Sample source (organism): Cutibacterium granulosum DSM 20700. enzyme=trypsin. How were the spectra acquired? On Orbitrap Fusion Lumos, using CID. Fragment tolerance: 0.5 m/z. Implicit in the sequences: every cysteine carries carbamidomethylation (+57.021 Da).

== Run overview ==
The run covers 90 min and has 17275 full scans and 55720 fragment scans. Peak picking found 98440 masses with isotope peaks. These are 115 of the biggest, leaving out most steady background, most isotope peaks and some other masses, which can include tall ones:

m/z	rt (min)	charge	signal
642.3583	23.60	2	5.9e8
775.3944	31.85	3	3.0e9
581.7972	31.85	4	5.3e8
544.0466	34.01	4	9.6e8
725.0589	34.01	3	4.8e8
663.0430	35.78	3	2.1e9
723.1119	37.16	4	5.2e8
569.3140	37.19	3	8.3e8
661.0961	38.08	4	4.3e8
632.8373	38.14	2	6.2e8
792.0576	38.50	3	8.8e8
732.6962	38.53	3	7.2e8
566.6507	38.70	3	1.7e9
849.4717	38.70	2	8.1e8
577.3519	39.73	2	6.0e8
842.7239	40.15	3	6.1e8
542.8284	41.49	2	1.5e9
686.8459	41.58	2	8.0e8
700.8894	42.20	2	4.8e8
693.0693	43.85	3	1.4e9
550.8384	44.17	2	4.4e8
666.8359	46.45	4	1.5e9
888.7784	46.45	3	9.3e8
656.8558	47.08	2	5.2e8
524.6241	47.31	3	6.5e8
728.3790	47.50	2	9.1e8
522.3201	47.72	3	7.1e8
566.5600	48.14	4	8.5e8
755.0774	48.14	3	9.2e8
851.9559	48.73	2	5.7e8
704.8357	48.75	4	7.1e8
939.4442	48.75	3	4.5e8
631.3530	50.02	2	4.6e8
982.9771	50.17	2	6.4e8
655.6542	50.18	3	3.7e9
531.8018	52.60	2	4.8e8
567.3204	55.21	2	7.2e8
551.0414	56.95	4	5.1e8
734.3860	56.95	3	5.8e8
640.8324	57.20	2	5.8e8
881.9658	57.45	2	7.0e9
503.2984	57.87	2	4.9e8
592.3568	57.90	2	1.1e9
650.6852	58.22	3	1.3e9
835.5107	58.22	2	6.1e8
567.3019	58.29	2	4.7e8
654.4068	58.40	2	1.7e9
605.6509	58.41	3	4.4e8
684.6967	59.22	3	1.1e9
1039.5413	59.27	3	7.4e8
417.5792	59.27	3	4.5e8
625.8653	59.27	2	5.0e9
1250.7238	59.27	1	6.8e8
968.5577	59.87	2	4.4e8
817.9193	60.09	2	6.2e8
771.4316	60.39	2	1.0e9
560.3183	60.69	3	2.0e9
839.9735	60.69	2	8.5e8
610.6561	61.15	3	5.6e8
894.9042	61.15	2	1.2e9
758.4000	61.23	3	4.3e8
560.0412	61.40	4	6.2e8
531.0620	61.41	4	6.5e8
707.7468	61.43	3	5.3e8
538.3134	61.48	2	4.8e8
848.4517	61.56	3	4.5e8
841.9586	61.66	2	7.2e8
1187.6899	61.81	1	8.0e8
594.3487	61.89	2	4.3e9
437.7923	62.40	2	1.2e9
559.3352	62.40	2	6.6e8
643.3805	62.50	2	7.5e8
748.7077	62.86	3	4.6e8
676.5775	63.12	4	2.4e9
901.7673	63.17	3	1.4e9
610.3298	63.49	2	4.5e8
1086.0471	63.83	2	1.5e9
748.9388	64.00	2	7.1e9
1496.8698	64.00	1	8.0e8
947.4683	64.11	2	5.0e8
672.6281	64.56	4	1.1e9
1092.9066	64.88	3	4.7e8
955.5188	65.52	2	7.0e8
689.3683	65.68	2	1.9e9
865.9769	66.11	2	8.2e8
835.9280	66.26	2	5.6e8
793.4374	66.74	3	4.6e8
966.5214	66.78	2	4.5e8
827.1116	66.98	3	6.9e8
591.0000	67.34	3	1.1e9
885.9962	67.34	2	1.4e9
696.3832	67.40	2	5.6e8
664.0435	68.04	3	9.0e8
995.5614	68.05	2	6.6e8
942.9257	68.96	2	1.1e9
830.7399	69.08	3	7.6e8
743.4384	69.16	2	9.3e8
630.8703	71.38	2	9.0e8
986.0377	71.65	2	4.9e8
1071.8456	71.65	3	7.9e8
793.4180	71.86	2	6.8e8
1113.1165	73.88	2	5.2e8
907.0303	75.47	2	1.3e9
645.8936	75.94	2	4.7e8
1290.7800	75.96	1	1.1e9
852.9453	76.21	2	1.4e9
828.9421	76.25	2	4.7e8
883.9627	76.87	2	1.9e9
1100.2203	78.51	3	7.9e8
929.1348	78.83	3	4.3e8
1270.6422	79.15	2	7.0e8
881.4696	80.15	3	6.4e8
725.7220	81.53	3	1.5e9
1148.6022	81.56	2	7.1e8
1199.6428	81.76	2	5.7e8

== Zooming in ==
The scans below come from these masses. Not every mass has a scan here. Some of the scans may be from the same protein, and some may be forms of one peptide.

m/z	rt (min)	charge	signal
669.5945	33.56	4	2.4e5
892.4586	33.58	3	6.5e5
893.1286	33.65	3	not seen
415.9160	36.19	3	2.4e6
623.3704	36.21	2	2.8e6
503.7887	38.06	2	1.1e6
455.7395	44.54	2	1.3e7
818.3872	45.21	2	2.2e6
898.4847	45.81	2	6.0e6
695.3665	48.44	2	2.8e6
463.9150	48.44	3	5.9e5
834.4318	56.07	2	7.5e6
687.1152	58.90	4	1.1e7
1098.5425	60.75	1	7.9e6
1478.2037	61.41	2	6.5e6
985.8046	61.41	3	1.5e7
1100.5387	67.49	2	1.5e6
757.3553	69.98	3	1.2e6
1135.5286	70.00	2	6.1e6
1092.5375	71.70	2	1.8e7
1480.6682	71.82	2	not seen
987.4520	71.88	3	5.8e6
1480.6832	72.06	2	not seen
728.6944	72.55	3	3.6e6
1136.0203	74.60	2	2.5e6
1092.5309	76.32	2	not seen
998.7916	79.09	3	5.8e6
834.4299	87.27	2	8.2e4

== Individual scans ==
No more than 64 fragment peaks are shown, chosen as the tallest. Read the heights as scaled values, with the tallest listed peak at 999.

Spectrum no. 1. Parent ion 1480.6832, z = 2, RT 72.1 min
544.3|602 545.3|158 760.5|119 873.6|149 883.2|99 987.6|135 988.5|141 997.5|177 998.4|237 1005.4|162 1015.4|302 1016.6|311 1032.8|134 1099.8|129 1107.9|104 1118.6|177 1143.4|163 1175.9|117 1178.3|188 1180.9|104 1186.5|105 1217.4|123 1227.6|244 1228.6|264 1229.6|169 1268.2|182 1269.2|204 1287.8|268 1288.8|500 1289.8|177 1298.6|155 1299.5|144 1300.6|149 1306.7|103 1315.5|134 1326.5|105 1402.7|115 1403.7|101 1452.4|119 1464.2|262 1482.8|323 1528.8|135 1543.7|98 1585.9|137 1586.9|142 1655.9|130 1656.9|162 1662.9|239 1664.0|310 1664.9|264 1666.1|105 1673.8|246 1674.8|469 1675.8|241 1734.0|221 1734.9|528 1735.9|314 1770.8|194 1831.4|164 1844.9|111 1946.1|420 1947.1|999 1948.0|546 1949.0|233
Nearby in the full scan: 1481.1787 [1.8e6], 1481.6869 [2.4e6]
Top hit: (-17.03)-QTVDYNSSHPDAPYDAVLMITDGNPTR (prob. 90%)
Source protein: VWFA domain-containing protein (L860_00785, A0A9X5R3M5)
Annotation:
544.3: y5+
1946.1: y18+
1015.4: b9+
1287.8: y12+
1673.8: b15+
1227.6: b11+
1662.9: y15+
1734.0: y16+
997.5: b9-H2O+
1656.9: b15-NH3+
545.3: y5+ M+1
1298.6: b12+
873.6: y8+
1299.5: b12+ M+1
987.6: a9+ or y9-NH3+
1655.9: b15-H2O+
760.5: y7+
1402.7: y13+
1403.7: y13+ M+1

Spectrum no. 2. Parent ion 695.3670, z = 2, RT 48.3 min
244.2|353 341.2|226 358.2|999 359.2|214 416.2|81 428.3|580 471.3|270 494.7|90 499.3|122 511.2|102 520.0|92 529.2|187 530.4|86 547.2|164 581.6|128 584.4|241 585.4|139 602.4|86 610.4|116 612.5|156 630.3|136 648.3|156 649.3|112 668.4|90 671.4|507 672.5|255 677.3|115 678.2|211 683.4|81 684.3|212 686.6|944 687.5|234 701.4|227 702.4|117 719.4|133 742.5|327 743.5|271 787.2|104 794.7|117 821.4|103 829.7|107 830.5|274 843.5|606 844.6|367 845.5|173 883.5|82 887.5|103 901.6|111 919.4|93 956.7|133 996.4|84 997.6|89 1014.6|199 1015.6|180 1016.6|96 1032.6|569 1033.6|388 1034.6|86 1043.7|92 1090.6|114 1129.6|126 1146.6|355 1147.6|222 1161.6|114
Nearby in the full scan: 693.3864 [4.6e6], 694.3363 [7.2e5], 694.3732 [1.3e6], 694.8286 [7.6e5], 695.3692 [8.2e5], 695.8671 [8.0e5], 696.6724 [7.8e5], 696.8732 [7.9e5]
Top hit: SGSDSLTASLLNPK (prob. 99%)
Source protein: VWFA domain-containing protein (L860_00785, A0A9X5R3M5)
Annotation:
358.2: y3+
686.6: prec-H2O++
843.5: y8+
1032.6: b11+
671.4: y6+
1033.6: b11+ M+1
844.6: y8+ M+1
1146.6: b12+
244.2: y2+
742.5: y7+
471.3: y4+
672.5: y6+ M+1
584.4: y5+
701.4: b8-H2O+
341.2: y3-NH3+
1147.6: b12+ M+1
359.2: y3+ M+1
1014.6: b11-H2O+
529.2: b6-H2O+
547.2: b6+
648.3: b7+
630.3: b7-H2O+
956.7: y9+
719.4: b8+
1129.6: b12-NH3+
702.4: b8-H2O+ M+1
919.4: b10+
1043.7: y10+
530.4: b6-H2O+ M+1
416.2: b5-H2O+

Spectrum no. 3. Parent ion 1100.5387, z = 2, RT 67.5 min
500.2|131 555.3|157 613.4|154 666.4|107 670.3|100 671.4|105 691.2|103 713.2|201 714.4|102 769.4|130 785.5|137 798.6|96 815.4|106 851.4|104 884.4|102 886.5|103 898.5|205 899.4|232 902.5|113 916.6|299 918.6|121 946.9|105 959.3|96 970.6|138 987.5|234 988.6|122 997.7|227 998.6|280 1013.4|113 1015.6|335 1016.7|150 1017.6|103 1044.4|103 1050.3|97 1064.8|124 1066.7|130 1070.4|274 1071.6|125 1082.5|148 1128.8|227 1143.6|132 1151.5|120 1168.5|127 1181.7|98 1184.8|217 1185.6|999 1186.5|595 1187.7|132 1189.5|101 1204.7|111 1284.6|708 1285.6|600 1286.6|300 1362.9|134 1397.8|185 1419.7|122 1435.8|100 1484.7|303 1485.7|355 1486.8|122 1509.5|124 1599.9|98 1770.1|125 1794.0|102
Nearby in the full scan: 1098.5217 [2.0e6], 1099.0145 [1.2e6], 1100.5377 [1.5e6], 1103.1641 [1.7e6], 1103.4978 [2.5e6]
Top hit: VFAIGVESIVN(+0.98)GGGADSAFNM(+15.99)K (prob. 90%)
Source protein: VWFA domain-containing protein (L860_00785, A0A9X5R3M5)
Annotation:
1185.6: y12+
1284.6: y13+
1285.6: y13+ M+1
1186.5: y12+ M+1
1015.6: b10+
1484.7: y15+
916.6: b9+
1070.4: y11+
987.5: a10+
899.4: y8+
898.5: b9-H2O+
713.2: y6+
1397.8: y14+
555.3: y4+
1016.7: b10+ M+1
785.5: b8-H2O+
1187.7: b12+
1168.5: y12-NH3+
1071.6: y11+ M+1
1013.4: y10+
714.4: y6+ M+1

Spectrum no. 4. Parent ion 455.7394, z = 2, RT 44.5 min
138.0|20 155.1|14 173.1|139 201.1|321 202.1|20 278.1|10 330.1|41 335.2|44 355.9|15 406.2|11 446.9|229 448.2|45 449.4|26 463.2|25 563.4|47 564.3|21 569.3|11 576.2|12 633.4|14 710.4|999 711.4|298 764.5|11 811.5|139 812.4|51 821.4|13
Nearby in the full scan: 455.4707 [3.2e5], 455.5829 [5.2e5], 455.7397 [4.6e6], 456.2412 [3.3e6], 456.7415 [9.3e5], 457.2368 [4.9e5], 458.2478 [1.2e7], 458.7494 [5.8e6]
Top hit: VTFDIGMK (prob. 99%)
Source protein: VWFA domain-containing protein (L860_00785, A0A9X5R3M5)
Annotation:
710.4: y6+
201.1: b2+
711.4: y6+ M+1
446.9: prec-H2O++
173.1: a2+
811.5: y7+
812.4: y7+ M+1
563.4: y5+
448.2: y4+
335.2: y3+
330.1: b3-H2O+
463.2: b4+
564.3: y5+ M+1
633.4: b6+
576.2: b5+
764.5: b7+
278.1: y2+

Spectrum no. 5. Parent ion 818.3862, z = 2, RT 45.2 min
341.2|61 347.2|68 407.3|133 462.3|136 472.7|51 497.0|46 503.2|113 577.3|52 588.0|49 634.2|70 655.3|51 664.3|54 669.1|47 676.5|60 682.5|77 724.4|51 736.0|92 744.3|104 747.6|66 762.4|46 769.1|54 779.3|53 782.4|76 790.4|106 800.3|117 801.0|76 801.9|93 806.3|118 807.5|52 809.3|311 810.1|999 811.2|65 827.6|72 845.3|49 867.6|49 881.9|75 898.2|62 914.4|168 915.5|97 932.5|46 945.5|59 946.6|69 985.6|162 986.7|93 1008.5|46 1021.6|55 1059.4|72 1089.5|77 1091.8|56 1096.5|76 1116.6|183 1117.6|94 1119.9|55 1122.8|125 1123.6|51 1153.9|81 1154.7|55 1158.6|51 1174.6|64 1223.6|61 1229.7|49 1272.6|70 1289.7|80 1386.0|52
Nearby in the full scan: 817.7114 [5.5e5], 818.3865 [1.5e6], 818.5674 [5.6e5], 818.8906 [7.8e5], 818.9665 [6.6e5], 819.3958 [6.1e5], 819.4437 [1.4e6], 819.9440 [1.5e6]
Top hit: QDYIMASHLDDLSK (prob. 99%)
Source protein: VWFA domain-containing protein (L860_00785, A0A9X5R3M5)
Annotation:
1116.6: y10+
914.4: y8+
985.6: y9+
462.3: y4+
407.3: b3+
503.2: b4-NH3+
915.5: y8+ M+1
1117.6: y10+ M+1
986.7: y9+ M+1
1289.7: b11+
1059.4: b9+
827.6: y7+
1272.6: b11-NH3+
634.2: b5-NH3+
946.6: b8+
347.2: y3+
1174.6: b10+
577.3: y5+
1229.7: y11+

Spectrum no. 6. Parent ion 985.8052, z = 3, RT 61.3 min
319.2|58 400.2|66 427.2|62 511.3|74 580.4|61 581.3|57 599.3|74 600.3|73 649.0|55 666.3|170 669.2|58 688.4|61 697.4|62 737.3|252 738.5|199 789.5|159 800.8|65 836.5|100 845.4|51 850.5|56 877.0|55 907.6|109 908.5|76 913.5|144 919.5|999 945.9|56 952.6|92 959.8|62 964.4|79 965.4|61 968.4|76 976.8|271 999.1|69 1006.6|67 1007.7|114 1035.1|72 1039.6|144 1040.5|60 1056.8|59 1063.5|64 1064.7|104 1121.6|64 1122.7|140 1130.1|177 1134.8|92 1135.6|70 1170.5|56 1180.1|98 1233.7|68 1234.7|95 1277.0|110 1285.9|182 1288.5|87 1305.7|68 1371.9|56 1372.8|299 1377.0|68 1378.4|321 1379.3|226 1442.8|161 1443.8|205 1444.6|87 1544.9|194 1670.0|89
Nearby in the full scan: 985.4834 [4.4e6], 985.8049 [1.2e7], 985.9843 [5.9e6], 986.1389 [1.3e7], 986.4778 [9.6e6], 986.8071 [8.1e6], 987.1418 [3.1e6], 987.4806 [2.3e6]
Top hit: VTPGGWVFDATRPTNDAMSYTGAQIDGK (prob. 90%)
Source protein: VWFA domain-containing protein (L860_00785, A0A9X5R3M5)
Annotation:
919.5: y26+++
1378.4: y26++
1130.1: y21++
789.5: y8+
1039.6: y10+
952.6: y9+
1134.8: b21++
999.1: y19++
1377.0: b26++
697.4: b7+
688.4: y7+
580.4: b6-H2O+
1040.5: y10+ M+1
1056.8: y20++
319.2: y3+

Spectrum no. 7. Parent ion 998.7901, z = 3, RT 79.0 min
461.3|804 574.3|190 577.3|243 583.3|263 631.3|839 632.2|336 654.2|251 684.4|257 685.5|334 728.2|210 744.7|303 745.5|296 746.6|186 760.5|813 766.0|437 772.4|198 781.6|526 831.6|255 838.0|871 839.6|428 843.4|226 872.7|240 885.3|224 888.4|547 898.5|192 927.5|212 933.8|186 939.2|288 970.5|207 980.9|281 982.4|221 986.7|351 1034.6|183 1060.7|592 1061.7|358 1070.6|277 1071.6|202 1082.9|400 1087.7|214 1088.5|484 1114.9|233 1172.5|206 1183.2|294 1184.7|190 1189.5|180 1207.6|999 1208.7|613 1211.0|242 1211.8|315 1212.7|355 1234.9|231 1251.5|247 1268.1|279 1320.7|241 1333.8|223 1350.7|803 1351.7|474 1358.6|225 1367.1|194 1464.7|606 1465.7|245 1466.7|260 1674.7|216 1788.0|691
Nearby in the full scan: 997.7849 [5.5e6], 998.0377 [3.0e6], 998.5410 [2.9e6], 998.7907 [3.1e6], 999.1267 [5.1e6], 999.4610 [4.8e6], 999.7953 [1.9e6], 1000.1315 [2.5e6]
Top hit: N(+0.98)GFMNYDSASYVNPLIFGDGAEGITNAR (prob. 80%); alternatively NGFMN(+0.98)YDSASYVNPLIFGDGAEGITNAR (prob. 10%)
Source protein: VWFA domain-containing protein (L860_00785, A0A9X5R3M5)
Annotation (best match):
1207.6: y12+
838.0: b15++
631.3: y6+
760.5: y7+
461.3: y4+
1350.7: b12+
1788.0: b16+
1208.7: y12+ M+1
1464.7: b13+
1060.7: y11+
888.4: y9+
781.6: b14++
1088.5: b10+
1351.7: b12+ M+1
766.0: y15++
1082.9: b20++
1061.7: y11+ M+1
632.2: y6+ M+1
1070.6: b10-H2O+
831.6: y8+
1251.5: b11+
1465.7: b13+ M+1
1211.0: b23++
1320.7: y13+
872.7: y17++
843.4: b7+
1674.7: b15+
728.2: b6+
1071.6: b10-H2O+ M+1
772.4: b14-H2O++
574.3: y5+

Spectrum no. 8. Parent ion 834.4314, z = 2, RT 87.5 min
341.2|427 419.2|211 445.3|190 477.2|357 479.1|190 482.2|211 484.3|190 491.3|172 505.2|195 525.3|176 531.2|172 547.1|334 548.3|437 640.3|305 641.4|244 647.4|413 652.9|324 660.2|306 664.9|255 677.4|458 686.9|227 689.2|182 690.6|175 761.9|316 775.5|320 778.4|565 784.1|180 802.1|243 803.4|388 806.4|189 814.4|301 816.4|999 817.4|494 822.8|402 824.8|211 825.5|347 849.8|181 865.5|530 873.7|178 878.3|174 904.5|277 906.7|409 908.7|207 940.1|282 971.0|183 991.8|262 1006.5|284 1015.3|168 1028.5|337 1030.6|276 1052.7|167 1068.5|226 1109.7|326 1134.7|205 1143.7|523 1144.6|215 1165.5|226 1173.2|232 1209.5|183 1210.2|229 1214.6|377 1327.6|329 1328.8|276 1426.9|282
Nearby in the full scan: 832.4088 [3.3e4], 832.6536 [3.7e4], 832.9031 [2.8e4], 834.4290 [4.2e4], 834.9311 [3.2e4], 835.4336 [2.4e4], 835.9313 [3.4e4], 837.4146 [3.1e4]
Top hit: IQVLADYSTSLDTNK (prob. 99%)
Source protein: VWFA domain-containing protein (L860_00785, A0A9X5R3M5)
Annotation:
778.4: y7+
865.5: y8+
677.4: y6+
341.2: b3+
803.4: b7+
1214.6: y11+
477.2: y4+
825.5: prec-H2O++
1028.5: y9+
1327.6: y12+
640.3: b6+
1328.8: y12+ M+1
525.3: b5+

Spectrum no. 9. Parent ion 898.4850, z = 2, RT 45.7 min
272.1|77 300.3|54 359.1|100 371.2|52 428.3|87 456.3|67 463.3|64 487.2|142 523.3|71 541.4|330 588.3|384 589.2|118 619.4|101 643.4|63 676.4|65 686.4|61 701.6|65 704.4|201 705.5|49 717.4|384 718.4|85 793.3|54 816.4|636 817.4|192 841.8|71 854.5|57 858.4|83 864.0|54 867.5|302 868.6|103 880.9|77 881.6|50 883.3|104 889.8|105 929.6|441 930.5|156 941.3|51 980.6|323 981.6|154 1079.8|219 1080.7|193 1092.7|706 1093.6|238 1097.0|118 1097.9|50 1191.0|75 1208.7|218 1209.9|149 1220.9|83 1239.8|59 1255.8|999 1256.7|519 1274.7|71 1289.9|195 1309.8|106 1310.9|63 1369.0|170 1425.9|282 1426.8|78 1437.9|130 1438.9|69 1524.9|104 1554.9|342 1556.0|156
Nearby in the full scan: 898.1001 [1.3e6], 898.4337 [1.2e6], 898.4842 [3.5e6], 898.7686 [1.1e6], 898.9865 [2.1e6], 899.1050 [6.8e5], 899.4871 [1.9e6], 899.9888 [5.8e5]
Top hit: LKEGIYYIVETQSPR (prob. 99%)
Source protein: VWFA domain-containing protein (L860_00785, A0A9X5R3M5)
Annotation:
1255.8: y10+
1092.7: y9+
816.4: y7+
1256.7: y10+ M+1
929.6: y8+
588.3: y5+
717.4: y6+
1554.9: y13+
541.4: b5+
980.6: b8+
867.5: b7+
1425.9: y12+
1093.6: y9+ M+1
1079.8: b9+
1208.7: b10+
704.4: b6+
817.4: y7+ M+1
1369.0: y11+
1556.0: y13+ M+1
930.5: y8+ M+1
981.6: b8+ M+1
487.2: y4+
1437.9: b12+
589.2: y5+ M+1
1309.8: b11+
889.8: prec-H2O++
1524.9: b13+
868.6: b7+ M+1
619.4: y10-H2O++
359.1: y3+
428.3: b4+
718.4: y6+ M+1
1426.8: y12+ M+1
272.1: y2+
523.3: b5-H2O+
1438.9: b12+ M+1
456.3: y8-H2O++
1310.9: b11+ M+1
686.4: b6-H2O+
371.2: b3+
705.5: b6+ M+1

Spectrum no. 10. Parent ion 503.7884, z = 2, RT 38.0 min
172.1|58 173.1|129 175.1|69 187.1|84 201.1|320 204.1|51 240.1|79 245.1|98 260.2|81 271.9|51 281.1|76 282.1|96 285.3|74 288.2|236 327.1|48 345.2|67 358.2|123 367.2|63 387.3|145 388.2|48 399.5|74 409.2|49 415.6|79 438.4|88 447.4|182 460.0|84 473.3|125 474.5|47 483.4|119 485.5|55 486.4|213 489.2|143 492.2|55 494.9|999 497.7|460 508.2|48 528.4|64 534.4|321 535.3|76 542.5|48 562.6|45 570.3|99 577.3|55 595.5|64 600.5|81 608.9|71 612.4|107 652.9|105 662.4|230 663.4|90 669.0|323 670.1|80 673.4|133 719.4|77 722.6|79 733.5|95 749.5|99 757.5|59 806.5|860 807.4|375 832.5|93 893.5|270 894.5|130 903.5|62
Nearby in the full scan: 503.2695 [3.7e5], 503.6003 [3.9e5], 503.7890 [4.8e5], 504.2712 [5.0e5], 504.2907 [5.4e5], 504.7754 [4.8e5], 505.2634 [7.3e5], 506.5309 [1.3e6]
Top hit: LSGSQFVLR (prob. 99%)
Source protein: VWFA domain-containing protein (L860_00785, A0A9X5R3M5)
Annotation:
494.9: prec-H2O++
806.5: y7+
807.4: y7+ M+1
534.4: y4+
201.1: b2+
893.5: y8+
288.2: y2+
662.4: y5+
447.4: y8++
387.3: y3+
894.5: y8+ M+1
173.1: a2+
473.3: b5+
749.5: y6+
832.5: b8+
663.4: y5+ M+1
240.1: b3-H2O+
719.4: b7+
535.3: y4+ M+1
175.1: y1+
345.2: b4+
388.2: y3+ M+1
327.1: b4-H2O+
474.5: b5+ M+1

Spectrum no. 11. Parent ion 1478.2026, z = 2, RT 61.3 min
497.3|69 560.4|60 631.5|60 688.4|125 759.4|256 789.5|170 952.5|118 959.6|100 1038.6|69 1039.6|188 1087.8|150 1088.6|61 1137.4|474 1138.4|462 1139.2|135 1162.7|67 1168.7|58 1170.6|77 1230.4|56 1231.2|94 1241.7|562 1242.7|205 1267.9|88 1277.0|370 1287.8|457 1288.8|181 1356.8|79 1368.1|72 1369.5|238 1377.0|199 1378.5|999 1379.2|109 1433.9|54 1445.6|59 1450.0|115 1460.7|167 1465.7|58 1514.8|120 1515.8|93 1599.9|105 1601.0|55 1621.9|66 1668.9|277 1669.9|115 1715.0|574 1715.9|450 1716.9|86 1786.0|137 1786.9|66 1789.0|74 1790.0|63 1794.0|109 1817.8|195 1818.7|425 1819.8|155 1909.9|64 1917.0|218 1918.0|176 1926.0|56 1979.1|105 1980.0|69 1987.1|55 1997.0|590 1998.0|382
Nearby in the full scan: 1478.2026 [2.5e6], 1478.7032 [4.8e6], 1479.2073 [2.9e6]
The same neutral mass as scan 6, in a different charge state and at about the same time. Shared peaks include that scan's b26++, y7+, y8+, y9+, y10+ and y26++.
Top hit: VTPGGWVFDATRPTNDAMSYTGAQIDGK (prob. 99%)
Source protein: VWFA domain-containing protein (L860_00785, A0A9X5R3M5)
Annotation:
1378.5: y26++
1997.0: y19+
1715.0: b16+
1241.7: y12+
1287.8: b12+
1715.9: b16+ M+1
1998.0: y19+ M+1
1668.9: y16+
1917.0: b18+
1242.7: y12+ M+1
1377.0: b26++
1039.6: y10+
1288.8: b12+ M+1
1918.0: b18+ M+1
789.5: y8+
1786.0: b17+
688.4: y7+
952.5: y9+
1669.9: y16+ M+1
1599.9: b15+
1979.1: y19-H2O+
959.6: b9+
1170.6: y11+
1786.9: b17+ M+1
631.5: y6+
560.4: y5+
1926.0: y18+
1601.0: b15+ M+1
1987.1: b19-NH3+

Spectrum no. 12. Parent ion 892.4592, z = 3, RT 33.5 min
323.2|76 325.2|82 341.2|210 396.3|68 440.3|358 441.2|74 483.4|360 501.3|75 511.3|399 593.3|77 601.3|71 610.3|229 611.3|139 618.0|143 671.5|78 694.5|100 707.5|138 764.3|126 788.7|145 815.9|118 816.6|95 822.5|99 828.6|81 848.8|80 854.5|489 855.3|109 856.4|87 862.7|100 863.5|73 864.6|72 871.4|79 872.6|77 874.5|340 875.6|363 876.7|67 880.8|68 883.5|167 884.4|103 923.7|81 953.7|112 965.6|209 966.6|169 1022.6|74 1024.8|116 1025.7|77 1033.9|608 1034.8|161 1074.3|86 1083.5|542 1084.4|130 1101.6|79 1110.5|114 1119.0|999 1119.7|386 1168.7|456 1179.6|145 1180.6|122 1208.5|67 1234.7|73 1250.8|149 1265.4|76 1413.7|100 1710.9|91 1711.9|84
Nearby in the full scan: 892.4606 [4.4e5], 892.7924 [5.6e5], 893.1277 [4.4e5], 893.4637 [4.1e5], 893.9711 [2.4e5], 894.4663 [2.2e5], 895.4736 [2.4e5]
Top hit: DPQVAVCTNDNVKGPDGRPQPVAIK (prob. 99%)
Source protein: VWFA domain-containing protein (L860_00785, A0A9X5R3M5)
Annotation:
1119.0: y21++
1033.9: y19++
1083.5: y20++ or b10-NH3+
854.5: y24+++
511.3: b5+
875.6: b17-H2O++
483.4: y9++
440.3: b4+
610.3: b6+
341.2: b3+
965.6: y9+
788.7: y15++
618.0: y12++
1024.8: y19-H2O++
953.7: y18++ or b18-H2O++
1710.9: b16+
1711.9: b16+ M+1
871.4: b8+
593.3: b6-NH3+
1265.4: b24++
323.2: b3-H2O+
441.2: b4+ M+1
1234.7: y12+
1208.5: b23++

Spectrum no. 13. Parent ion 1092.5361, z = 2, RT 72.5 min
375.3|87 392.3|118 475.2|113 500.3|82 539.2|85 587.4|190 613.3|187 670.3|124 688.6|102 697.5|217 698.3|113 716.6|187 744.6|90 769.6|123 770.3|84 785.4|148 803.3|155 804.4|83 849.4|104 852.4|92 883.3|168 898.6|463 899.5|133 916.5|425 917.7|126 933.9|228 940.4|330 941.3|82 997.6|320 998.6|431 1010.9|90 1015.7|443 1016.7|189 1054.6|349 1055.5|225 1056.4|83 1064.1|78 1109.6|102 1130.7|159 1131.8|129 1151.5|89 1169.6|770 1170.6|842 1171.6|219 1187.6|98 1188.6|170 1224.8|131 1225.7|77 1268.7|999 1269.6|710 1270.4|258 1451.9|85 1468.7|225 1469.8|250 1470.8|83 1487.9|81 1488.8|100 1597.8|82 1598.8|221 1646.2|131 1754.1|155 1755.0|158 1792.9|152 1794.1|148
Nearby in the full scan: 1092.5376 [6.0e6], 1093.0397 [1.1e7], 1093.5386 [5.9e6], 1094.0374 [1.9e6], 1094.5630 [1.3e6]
Relative to scan 3, this peptide measures about 16.01 Da lighter. The peaks in common include that scan's b9+, b10+ and b12+. Moved by the same mass: scan 3's y6+ to 697.5, y10+ to 997.6, y11+ to 1054.6, y12+ to 1169.6, y13+ to 1268.7.
Top hit: VFAIGVESIVN(+0.98)GGGADSAFNMK (prob. 98%)
Source protein: VWFA domain-containing protein (L860_00785, A0A9X5R3M5)
Annotation:
1268.7: y13+
1169.6: y12+
1269.6: y13+ M+1
898.6: b9-H2O+
1015.7: b10+
916.5: b9+
1054.6: y11+
940.4: y9+
997.6: y10+
1469.8: b16-H2O+
1468.7: y15+
1055.5: y11+ M+1
697.5: y6+
587.4: b6+
1016.7: b10+ M+1
716.6: b7+
1130.7: b11+
1792.9: b19+
785.4: b8-H2O+
899.5: b9-H2O+ M+1
1131.8: b11+ M+1
917.7: b9+ M+1
392.3: y3+
688.6: a7+
1187.6: b12+
375.3: y3-NH3+
1597.8: y16+
941.3: y9+ M+1
1487.9: b16+

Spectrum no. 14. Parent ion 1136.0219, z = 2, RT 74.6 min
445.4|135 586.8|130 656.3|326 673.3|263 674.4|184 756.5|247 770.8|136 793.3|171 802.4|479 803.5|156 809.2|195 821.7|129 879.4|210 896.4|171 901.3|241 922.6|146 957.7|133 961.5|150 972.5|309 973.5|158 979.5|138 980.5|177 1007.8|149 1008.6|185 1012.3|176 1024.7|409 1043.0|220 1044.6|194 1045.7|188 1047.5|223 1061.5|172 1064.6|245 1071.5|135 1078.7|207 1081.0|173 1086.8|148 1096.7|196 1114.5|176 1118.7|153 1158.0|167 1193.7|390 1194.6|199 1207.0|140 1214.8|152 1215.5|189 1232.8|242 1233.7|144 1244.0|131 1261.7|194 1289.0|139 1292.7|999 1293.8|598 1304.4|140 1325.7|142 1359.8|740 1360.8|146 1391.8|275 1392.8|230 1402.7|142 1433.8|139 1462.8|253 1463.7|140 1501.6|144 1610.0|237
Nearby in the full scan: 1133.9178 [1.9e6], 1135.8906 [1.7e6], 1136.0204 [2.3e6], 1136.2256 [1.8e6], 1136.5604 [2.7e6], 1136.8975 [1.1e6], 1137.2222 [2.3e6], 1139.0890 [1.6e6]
Top hit: GEGN(+0.98)STDFAVVENAMMTANAIK (prob. 80%)
Source protein: VWFA domain-containing protein (L860_00785, A0A9X5R3M5), if the peptide is right
Annotation:
1292.7: y12+
1293.8: y12+ M+1
1193.7: y11+
1391.8: y13+
1462.8: y14+
1064.6: y10+
1610.0: y15+
1047.5: y10-NH3+
1043.0: y20++
879.4: y8+
1078.7: b11+
1194.6: y11+ M+1
809.2: b8+
1061.5: b11-NH3+
961.5: b10-H2O+
1463.7: y14+ M+1
979.5: b10+
445.4: y4+

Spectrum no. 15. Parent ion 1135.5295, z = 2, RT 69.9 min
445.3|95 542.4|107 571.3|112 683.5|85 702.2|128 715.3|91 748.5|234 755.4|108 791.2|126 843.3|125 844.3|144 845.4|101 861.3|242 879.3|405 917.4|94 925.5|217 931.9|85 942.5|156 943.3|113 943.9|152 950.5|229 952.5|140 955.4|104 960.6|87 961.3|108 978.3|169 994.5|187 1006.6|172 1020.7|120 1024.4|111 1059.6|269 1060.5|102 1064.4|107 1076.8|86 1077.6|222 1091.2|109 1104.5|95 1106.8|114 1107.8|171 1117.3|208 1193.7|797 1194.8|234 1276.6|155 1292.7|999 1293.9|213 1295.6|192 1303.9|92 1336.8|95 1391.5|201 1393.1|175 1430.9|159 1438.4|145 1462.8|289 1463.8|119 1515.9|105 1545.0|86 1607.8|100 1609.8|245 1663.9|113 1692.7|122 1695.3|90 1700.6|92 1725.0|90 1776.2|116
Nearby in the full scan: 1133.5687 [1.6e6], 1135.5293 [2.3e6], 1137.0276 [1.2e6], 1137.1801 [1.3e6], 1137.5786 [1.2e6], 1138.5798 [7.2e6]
Top hit: GEGNSTDFAVVENAMMTANAIK (prob. 99%)
Source protein: VWFA domain-containing protein (L860_00785, A0A9X5R3M5)
Annotation:
1292.7: y12+
1193.7: y11+
879.3: b9+ or y8+
1462.8: y14+
1059.6: b11-H2O+
1609.8: y15+
861.3: b9-H2O+
748.5: y7+
1194.8: y11+ M+1
950.5: y9+
1077.6: b11+
1293.9: y12+ M+1
1391.5: b14+ or y13+
978.3: b10+
791.2: b8-NH3+
1463.8: y14+ M+1
961.3: b10-NH3+
1064.4: y10+
445.3: y4+ or b5+
1725.0: y16+
960.6: b10-H2O+

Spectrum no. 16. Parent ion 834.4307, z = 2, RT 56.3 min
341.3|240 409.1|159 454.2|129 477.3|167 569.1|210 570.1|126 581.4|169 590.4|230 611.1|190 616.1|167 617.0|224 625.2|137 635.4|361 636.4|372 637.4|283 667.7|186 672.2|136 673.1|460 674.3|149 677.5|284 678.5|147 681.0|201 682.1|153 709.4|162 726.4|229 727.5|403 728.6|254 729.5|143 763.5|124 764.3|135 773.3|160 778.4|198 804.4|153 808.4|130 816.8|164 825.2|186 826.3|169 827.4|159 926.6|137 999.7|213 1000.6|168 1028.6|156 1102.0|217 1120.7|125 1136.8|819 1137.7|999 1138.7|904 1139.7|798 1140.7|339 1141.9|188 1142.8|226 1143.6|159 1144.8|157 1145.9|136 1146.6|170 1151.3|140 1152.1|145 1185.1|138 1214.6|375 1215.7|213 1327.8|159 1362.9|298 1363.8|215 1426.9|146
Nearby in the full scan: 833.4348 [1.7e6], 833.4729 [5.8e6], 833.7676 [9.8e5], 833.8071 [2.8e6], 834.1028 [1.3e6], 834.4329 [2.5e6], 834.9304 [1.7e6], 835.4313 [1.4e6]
The same precursor as scan 8, but 31 min earlier. Shared peaks include that scan's b3+, y4+, y6+, y7+, y9+, y11+ and y12+.
Top hit: IQVLADYSTSLDTNK (prob. 90%)
Source protein: VWFA domain-containing protein (L860_00785, A0A9X5R3M5)
Annotation:
1214.6: y11+
677.5: y6+
341.3: b3+
590.4: y5+
1215.7: y11+ M+1
778.4: y7+
477.3: y4+
1327.8: y12+
1028.6: y9+
678.5: y6+ M+1
1426.9: y13+
454.2: b4+

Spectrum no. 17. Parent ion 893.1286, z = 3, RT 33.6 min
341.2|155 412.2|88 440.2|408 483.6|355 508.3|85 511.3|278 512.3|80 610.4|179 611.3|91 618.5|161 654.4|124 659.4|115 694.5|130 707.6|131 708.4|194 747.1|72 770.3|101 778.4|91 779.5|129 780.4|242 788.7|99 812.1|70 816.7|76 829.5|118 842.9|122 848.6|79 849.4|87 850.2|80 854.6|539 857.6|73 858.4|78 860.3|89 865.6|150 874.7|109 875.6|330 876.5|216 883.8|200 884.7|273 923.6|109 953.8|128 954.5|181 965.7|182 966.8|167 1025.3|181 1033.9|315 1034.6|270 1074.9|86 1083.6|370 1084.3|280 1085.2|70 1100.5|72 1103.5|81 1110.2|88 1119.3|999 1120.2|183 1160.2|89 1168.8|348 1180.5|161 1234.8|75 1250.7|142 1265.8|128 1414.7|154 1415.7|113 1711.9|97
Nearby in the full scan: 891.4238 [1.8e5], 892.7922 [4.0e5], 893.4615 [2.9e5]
Top hit: DPQVAVCTNDN(+0.98)VKGPDGRPQPVAIK via the M+1 peak (prob. 65%); alternatively DPQVAVCTN(+0.98)DNVKGPDGRPQPVAIK via the M+1 peak (prob. 15%); alternatively DPQVAVCTNDNVKGPDGRPQ(+0.98)PVAIK via the M+1 peak (prob. 5%)
Source protein: VWFA domain-containing protein (L860_00785, A0A9X5R3M5)
Annotation (best match):
1119.3: y21++
854.6: y24+++
440.2: b4+
1083.6: y20++
483.6: y9++
1168.8: y22++
1033.9: y19++
511.3: b5+
884.7: b17++
965.7: y9+
610.4: b6+
341.2: b3+
779.5: y22+++
1265.8: b24++
770.3: b7+
1711.9: b16+
611.3: b6+ M+1
1110.2: y21-H2O++
512.3: b5+ M+1
1234.8: y12+
1100.5: b10+

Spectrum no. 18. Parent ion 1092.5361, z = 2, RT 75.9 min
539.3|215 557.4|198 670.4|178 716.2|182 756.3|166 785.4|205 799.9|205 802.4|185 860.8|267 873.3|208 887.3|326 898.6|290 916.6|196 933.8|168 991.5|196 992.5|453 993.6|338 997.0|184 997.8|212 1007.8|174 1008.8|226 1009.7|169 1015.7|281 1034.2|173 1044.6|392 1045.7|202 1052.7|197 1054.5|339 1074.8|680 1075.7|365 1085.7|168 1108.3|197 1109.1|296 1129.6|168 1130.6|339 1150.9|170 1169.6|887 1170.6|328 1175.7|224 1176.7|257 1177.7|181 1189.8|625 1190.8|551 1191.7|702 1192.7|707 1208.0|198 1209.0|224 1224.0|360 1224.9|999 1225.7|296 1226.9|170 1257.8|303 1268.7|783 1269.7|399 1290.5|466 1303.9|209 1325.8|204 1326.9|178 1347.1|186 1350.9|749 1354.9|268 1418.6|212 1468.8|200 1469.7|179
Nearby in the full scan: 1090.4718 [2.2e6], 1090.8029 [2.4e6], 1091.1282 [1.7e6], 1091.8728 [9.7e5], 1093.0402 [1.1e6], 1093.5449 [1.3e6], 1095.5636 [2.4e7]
Same precursor as scan 13, but 3 min later. The peaks in common include that scan's b9+, b10+, b11+, y11+, y12+, y13+ and y15+.
Top hit: VFAIGVESIVN(+0.98)GGGADSAFNMK (prob. 90%)
Source protein: VWFA domain-containing protein (L860_00785, A0A9X5R3M5)
Annotation:
1169.6: y12+
1268.7: y13+
1269.7: y13+ M+1
1130.6: b11+
1054.5: y11+
1170.6: y12+ M+1
898.6: b9-H2O+
1015.7: b10+
1354.9: b15-H2O+
539.3: y4+
785.4: b8-H2O+
1468.8: y15+
916.6: b9+
1469.7: y15+ M+1

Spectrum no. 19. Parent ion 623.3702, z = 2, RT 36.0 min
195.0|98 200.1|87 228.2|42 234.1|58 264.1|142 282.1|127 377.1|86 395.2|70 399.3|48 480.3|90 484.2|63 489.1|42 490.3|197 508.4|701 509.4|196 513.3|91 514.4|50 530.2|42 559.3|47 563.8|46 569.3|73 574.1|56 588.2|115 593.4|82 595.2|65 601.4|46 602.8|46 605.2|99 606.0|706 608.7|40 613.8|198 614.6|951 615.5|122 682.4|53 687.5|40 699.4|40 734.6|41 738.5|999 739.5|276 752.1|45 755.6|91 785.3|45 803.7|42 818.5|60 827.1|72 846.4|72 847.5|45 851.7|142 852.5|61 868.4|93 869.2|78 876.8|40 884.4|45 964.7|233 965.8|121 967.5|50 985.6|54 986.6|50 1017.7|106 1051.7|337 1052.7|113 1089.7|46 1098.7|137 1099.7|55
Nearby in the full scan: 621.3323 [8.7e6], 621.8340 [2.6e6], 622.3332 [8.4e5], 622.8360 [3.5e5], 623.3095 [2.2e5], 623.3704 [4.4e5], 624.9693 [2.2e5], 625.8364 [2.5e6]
Top hit: GHSLLPQPVGLK (prob. 99%)
Source protein: VWFA domain-containing protein (L860_00785, A0A9X5R3M5)
Annotation:
738.5: y7+
614.6: prec-H2O++
508.4: b5+
1051.7: y10+
739.5: y7+ M+1
964.7: y9+
490.3: b5-H2O+
509.4: b5+ M+1
851.7: y8+
264.1: b3-H2O+
282.1: b3+
965.8: y9+ M+1
1052.7: y10+ M+1
195.0: b2+
513.3: y5+
480.3: a5+
395.2: b4+
852.5: y8+ M+1
1099.7: b11+
986.6: b10+
399.3: y4-NH3+

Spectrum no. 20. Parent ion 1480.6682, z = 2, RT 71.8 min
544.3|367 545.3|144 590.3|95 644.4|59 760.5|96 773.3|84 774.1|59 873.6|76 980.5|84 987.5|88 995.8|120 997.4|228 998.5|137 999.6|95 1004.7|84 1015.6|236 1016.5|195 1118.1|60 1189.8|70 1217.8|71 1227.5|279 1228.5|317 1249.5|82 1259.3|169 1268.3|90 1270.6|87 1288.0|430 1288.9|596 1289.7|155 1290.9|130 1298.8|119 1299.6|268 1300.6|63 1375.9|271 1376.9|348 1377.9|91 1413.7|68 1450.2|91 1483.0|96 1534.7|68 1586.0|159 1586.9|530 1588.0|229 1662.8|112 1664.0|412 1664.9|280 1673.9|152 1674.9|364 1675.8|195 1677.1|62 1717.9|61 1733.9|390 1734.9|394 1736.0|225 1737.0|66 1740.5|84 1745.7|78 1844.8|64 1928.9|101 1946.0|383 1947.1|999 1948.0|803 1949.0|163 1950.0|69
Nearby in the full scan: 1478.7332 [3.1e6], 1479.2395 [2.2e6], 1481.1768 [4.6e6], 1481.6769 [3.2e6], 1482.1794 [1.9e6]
Same precursor as scan 1 and at about the same time. The peaks in common include scan 1's b15+, y5+, y7+, y8+, y12+, y15+, y16+ and y18+.
Top hit: (-17.03)-QTVDYNSSHPDAPYDAVLMITDGNPTR (prob. 90%)
Source protein: VWFA domain-containing protein (L860_00785, A0A9X5R3M5)
Annotation:
1288.0: y12+
1734.9: y16+ M+1
1733.9: y16+
1946.0: y18+
544.3: y5+
1227.5: b11+
1015.6: b9+
997.4: b9-H2O+
1016.5: b9+ M+1
1673.9: b15+
545.3: y5+ M+1
1298.8: b12+
1662.8: y15+
1928.9: y18-NH3+ or a18+
760.5: y7+
590.3: b5+
987.5: a9+ or y9-NH3+
1270.6: a12+ or y12-NH3+
1004.7: y9+
773.3: b7-H2O+
873.6: y8+

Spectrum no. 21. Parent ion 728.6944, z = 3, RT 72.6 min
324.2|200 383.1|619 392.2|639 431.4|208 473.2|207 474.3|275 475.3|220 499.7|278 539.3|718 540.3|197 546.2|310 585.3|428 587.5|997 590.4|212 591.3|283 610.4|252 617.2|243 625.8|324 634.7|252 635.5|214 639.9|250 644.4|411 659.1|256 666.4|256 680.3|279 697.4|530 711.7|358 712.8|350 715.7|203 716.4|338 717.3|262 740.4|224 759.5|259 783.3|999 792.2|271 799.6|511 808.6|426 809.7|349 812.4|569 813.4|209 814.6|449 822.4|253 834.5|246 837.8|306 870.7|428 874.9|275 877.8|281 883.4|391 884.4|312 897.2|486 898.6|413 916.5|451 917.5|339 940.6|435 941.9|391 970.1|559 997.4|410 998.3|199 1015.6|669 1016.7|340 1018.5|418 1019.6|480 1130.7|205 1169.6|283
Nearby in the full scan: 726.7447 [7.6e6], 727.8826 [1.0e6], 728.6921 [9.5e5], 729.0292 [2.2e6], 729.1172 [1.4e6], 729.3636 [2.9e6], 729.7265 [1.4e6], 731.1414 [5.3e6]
Same neutral mass as scan 13, in a different charge state and at about the same time. Recurring here: that scan's b9+, b10+, b11+, y3+, y6+, y9+, y10+ and y12+.
Top hit: VFAIGVESIVN(+0.98)GGGADSAFNMK (prob. 95%)
Source protein: VWFA domain-containing protein (L860_00785, A0A9X5R3M5)
Annotation:
587.5: b6+
539.3: y4+
1015.6: b10+
392.2: y3+
812.4: y7+
697.4: y6+
799.6: y16++
897.2: b19++
1019.6: b21++
916.5: b9+
814.6: b18-H2O++
940.6: y9+
585.3: y12++
898.6: b9-H2O+
997.4: y10+
883.4: y8+
1016.7: b10+ M+1
917.5: b9+ M+1
716.4: b7+
1169.6: y12+
877.8: y18++
680.3: y6-NH3+
610.4: y5+
634.7: y13++
813.4: y7+ M+1
431.4: b4+
1130.7: b11+
998.3: y10+ M+1
540.3: y4+ M+1

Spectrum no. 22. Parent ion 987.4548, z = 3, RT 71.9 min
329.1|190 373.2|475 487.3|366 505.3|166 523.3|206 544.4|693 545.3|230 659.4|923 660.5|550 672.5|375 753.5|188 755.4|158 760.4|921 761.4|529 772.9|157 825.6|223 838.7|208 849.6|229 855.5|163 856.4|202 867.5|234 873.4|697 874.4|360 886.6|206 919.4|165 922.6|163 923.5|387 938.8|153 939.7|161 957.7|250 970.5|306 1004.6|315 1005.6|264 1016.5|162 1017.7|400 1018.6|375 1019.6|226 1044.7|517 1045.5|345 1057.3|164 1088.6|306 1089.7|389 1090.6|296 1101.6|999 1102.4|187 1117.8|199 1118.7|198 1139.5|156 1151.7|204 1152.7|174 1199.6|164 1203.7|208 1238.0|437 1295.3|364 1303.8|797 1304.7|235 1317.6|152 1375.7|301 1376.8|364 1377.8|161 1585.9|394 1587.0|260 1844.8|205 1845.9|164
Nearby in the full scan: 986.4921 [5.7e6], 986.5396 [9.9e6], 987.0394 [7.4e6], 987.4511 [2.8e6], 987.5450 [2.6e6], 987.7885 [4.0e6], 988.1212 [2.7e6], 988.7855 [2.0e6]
Same neutral mass as scan 20, in a different charge state and at about the same time. Shared peaks include scan 20's y5+, y7+ and y9+.
Top hit: (-17.03)-QTVDYNSSHPDAPYDAVLMITDGNPTR (prob. 90%)
Source protein: VWFA domain-containing protein (L860_00785, A0A9X5R3M5)
Annotation:
659.4: y6+
760.4: y7+
544.4: y5+
761.4: y7+ M+1
1044.7: b19++
373.2: y3+
1238.0: b23++
487.3: y4+
1004.6: y9+
867.5: y16++
545.3: y5+ M+1
1151.7: b21++
1117.8: y10+
753.5: y21+++
1199.6: a11+ or y11-NH3+
855.5: y8-H2O+
922.6: b17++

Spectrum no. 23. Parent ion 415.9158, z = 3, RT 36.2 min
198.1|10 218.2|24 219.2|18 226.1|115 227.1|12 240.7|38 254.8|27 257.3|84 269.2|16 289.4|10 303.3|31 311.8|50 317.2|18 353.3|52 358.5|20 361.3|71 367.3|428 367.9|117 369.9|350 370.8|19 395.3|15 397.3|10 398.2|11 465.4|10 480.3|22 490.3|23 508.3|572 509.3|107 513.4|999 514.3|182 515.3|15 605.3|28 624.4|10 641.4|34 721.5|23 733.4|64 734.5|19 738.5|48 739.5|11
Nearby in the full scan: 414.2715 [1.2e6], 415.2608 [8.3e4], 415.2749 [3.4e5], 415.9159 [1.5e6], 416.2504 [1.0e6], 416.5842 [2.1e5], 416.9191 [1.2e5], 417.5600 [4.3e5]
The same neutral mass as scan 19, at another charge and at about the same time. The peaks in common include that scan's b5+, y5+ and y7+.
Top hit: GHSLLPQPVGLK (prob. 90%)
Source protein: VWFA domain-containing protein (L860_00785, A0A9X5R3M5)
Annotation:
513.4: y5+
508.3: b5+
367.3: b7++
369.9: y7++
514.3: y5+ M+1
509.3: b5+ M+1
257.3: y5++
733.4: b7+
738.5: y7+
641.4: y6+
303.3: b6++
605.3: b6+
254.8: b5++
490.3: b5-H2O+
721.5: y7-NH3+
480.3: a5+
734.5: b7+ M+1
739.5: y7+ M+1

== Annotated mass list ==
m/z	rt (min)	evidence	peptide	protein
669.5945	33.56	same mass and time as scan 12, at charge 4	DPQVAVCTNDNVKGPDGRPQPVAIK	VWFA domain-containing protein (A0A9X5R3M5)
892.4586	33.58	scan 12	DPQVAVCTNDNVKGPDGRPQPVAIK	VWFA domain-containing protein (A0A9X5R3M5)
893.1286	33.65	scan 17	DPQVAVCTNDN(+0.98)VKGPDGRPQPVAIK via the M+1 peak (uncertain)	VWFA domain-containing protein (A0A9X5R3M5)
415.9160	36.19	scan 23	GHSLLPQPVGLK	VWFA domain-containing protein (A0A9X5R3M5)
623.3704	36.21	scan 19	GHSLLPQPVGLK	VWFA domain-containing protein (A0A9X5R3M5)
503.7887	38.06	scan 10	LSGSQFVLR	VWFA domain-containing protein (A0A9X5R3M5)
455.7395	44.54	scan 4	VTFDIGMK	VWFA domain-containing protein (A0A9X5R3M5)
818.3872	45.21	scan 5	QDYIMASHLDDLSK	VWFA domain-containing protein (A0A9X5R3M5)
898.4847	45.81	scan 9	LKEGIYYIVETQSPR	VWFA domain-containing protein (A0A9X5R3M5)
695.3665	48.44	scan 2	SGSDSLTASLLNPK	VWFA domain-containing protein (A0A9X5R3M5)
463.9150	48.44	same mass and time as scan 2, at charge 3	SGSDSLTASLLNPK	VWFA domain-containing protein (A0A9X5R3M5)
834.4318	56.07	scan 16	IQVLADYSTSLDTNK	VWFA domain-containing protein (A0A9X5R3M5)
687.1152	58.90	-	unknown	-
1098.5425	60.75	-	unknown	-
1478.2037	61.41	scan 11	VTPGGWVFDATRPTNDAMSYTGAQIDGK	VWFA domain-containing protein (A0A9X5R3M5)
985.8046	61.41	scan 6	VTPGGWVFDATRPTNDAMSYTGAQIDGK	VWFA domain-containing protein (A0A9X5R3M5)
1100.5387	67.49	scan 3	VFAIGVESIVN(+0.98)GGGADSAFNM(+15.99)K	VWFA domain-containing protein (A0A9X5R3M5)
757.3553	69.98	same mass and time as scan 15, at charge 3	GEGNSTDFAVVENAMMTANAIK	VWFA domain-containing protein (A0A9X5R3M5)
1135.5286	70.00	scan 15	GEGNSTDFAVVENAMMTANAIK	VWFA domain-containing protein (A0A9X5R3M5)
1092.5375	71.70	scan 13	VFAIGVESIVN(+0.98)GGGADSAFNMK	VWFA domain-containing protein (A0A9X5R3M5)
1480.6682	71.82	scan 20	(-17.03)-QTVDYNSSHPDAPYDAVLMITDGNPTR	VWFA domain-containing protein (A0A9X5R3M5)
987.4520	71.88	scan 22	(-17.03)-QTVDYNSSHPDAPYDAVLMITDGNPTR	VWFA domain-containing protein (A0A9X5R3M5)
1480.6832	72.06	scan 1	(-17.03)-QTVDYNSSHPDAPYDAVLMITDGNPTR	VWFA domain-containing protein (A0A9X5R3M5)
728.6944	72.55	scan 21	VFAIGVESIVN(+0.98)GGGADSAFNMK	VWFA domain-containing protein (A0A9X5R3M5)
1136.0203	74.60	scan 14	GEGN(+0.98)STDFAVVENAMMTANAIK (uncertain)	VWFA domain-containing protein (A0A9X5R3M5), if the peptide is right
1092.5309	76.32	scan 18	VFAIGVESIVN(+0.98)GGGADSAFNMK	VWFA domain-containing protein (A0A9X5R3M5)
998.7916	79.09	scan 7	N(+0.98)GFMNYDSASYVNPLIFGDGAEGITNAR (site uncertain)	VWFA domain-containing protein (A0A9X5R3M5)
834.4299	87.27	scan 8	IQVLADYSTSLDTNK	VWFA domain-containing protein (A0A9X5R3M5)

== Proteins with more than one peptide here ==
- Scans 1, 2, 3, 4, 5, 6, 7, 8, 9, 10, 11, 12, 13, 15, 16, 17, 18, 19, 20, 21, 22 and 23: 13 peptides of VWFA domain-containing protein (L860_00785, A0A9X5R3M5). These scans cover residues 294-321, 344-358, 432-458, 466-487, 493-514, 535-548, 583-610, 629-636, 659-683, 731-739, 769-795 and 799-812 of its 874 residues. Scan 14 may belong here too.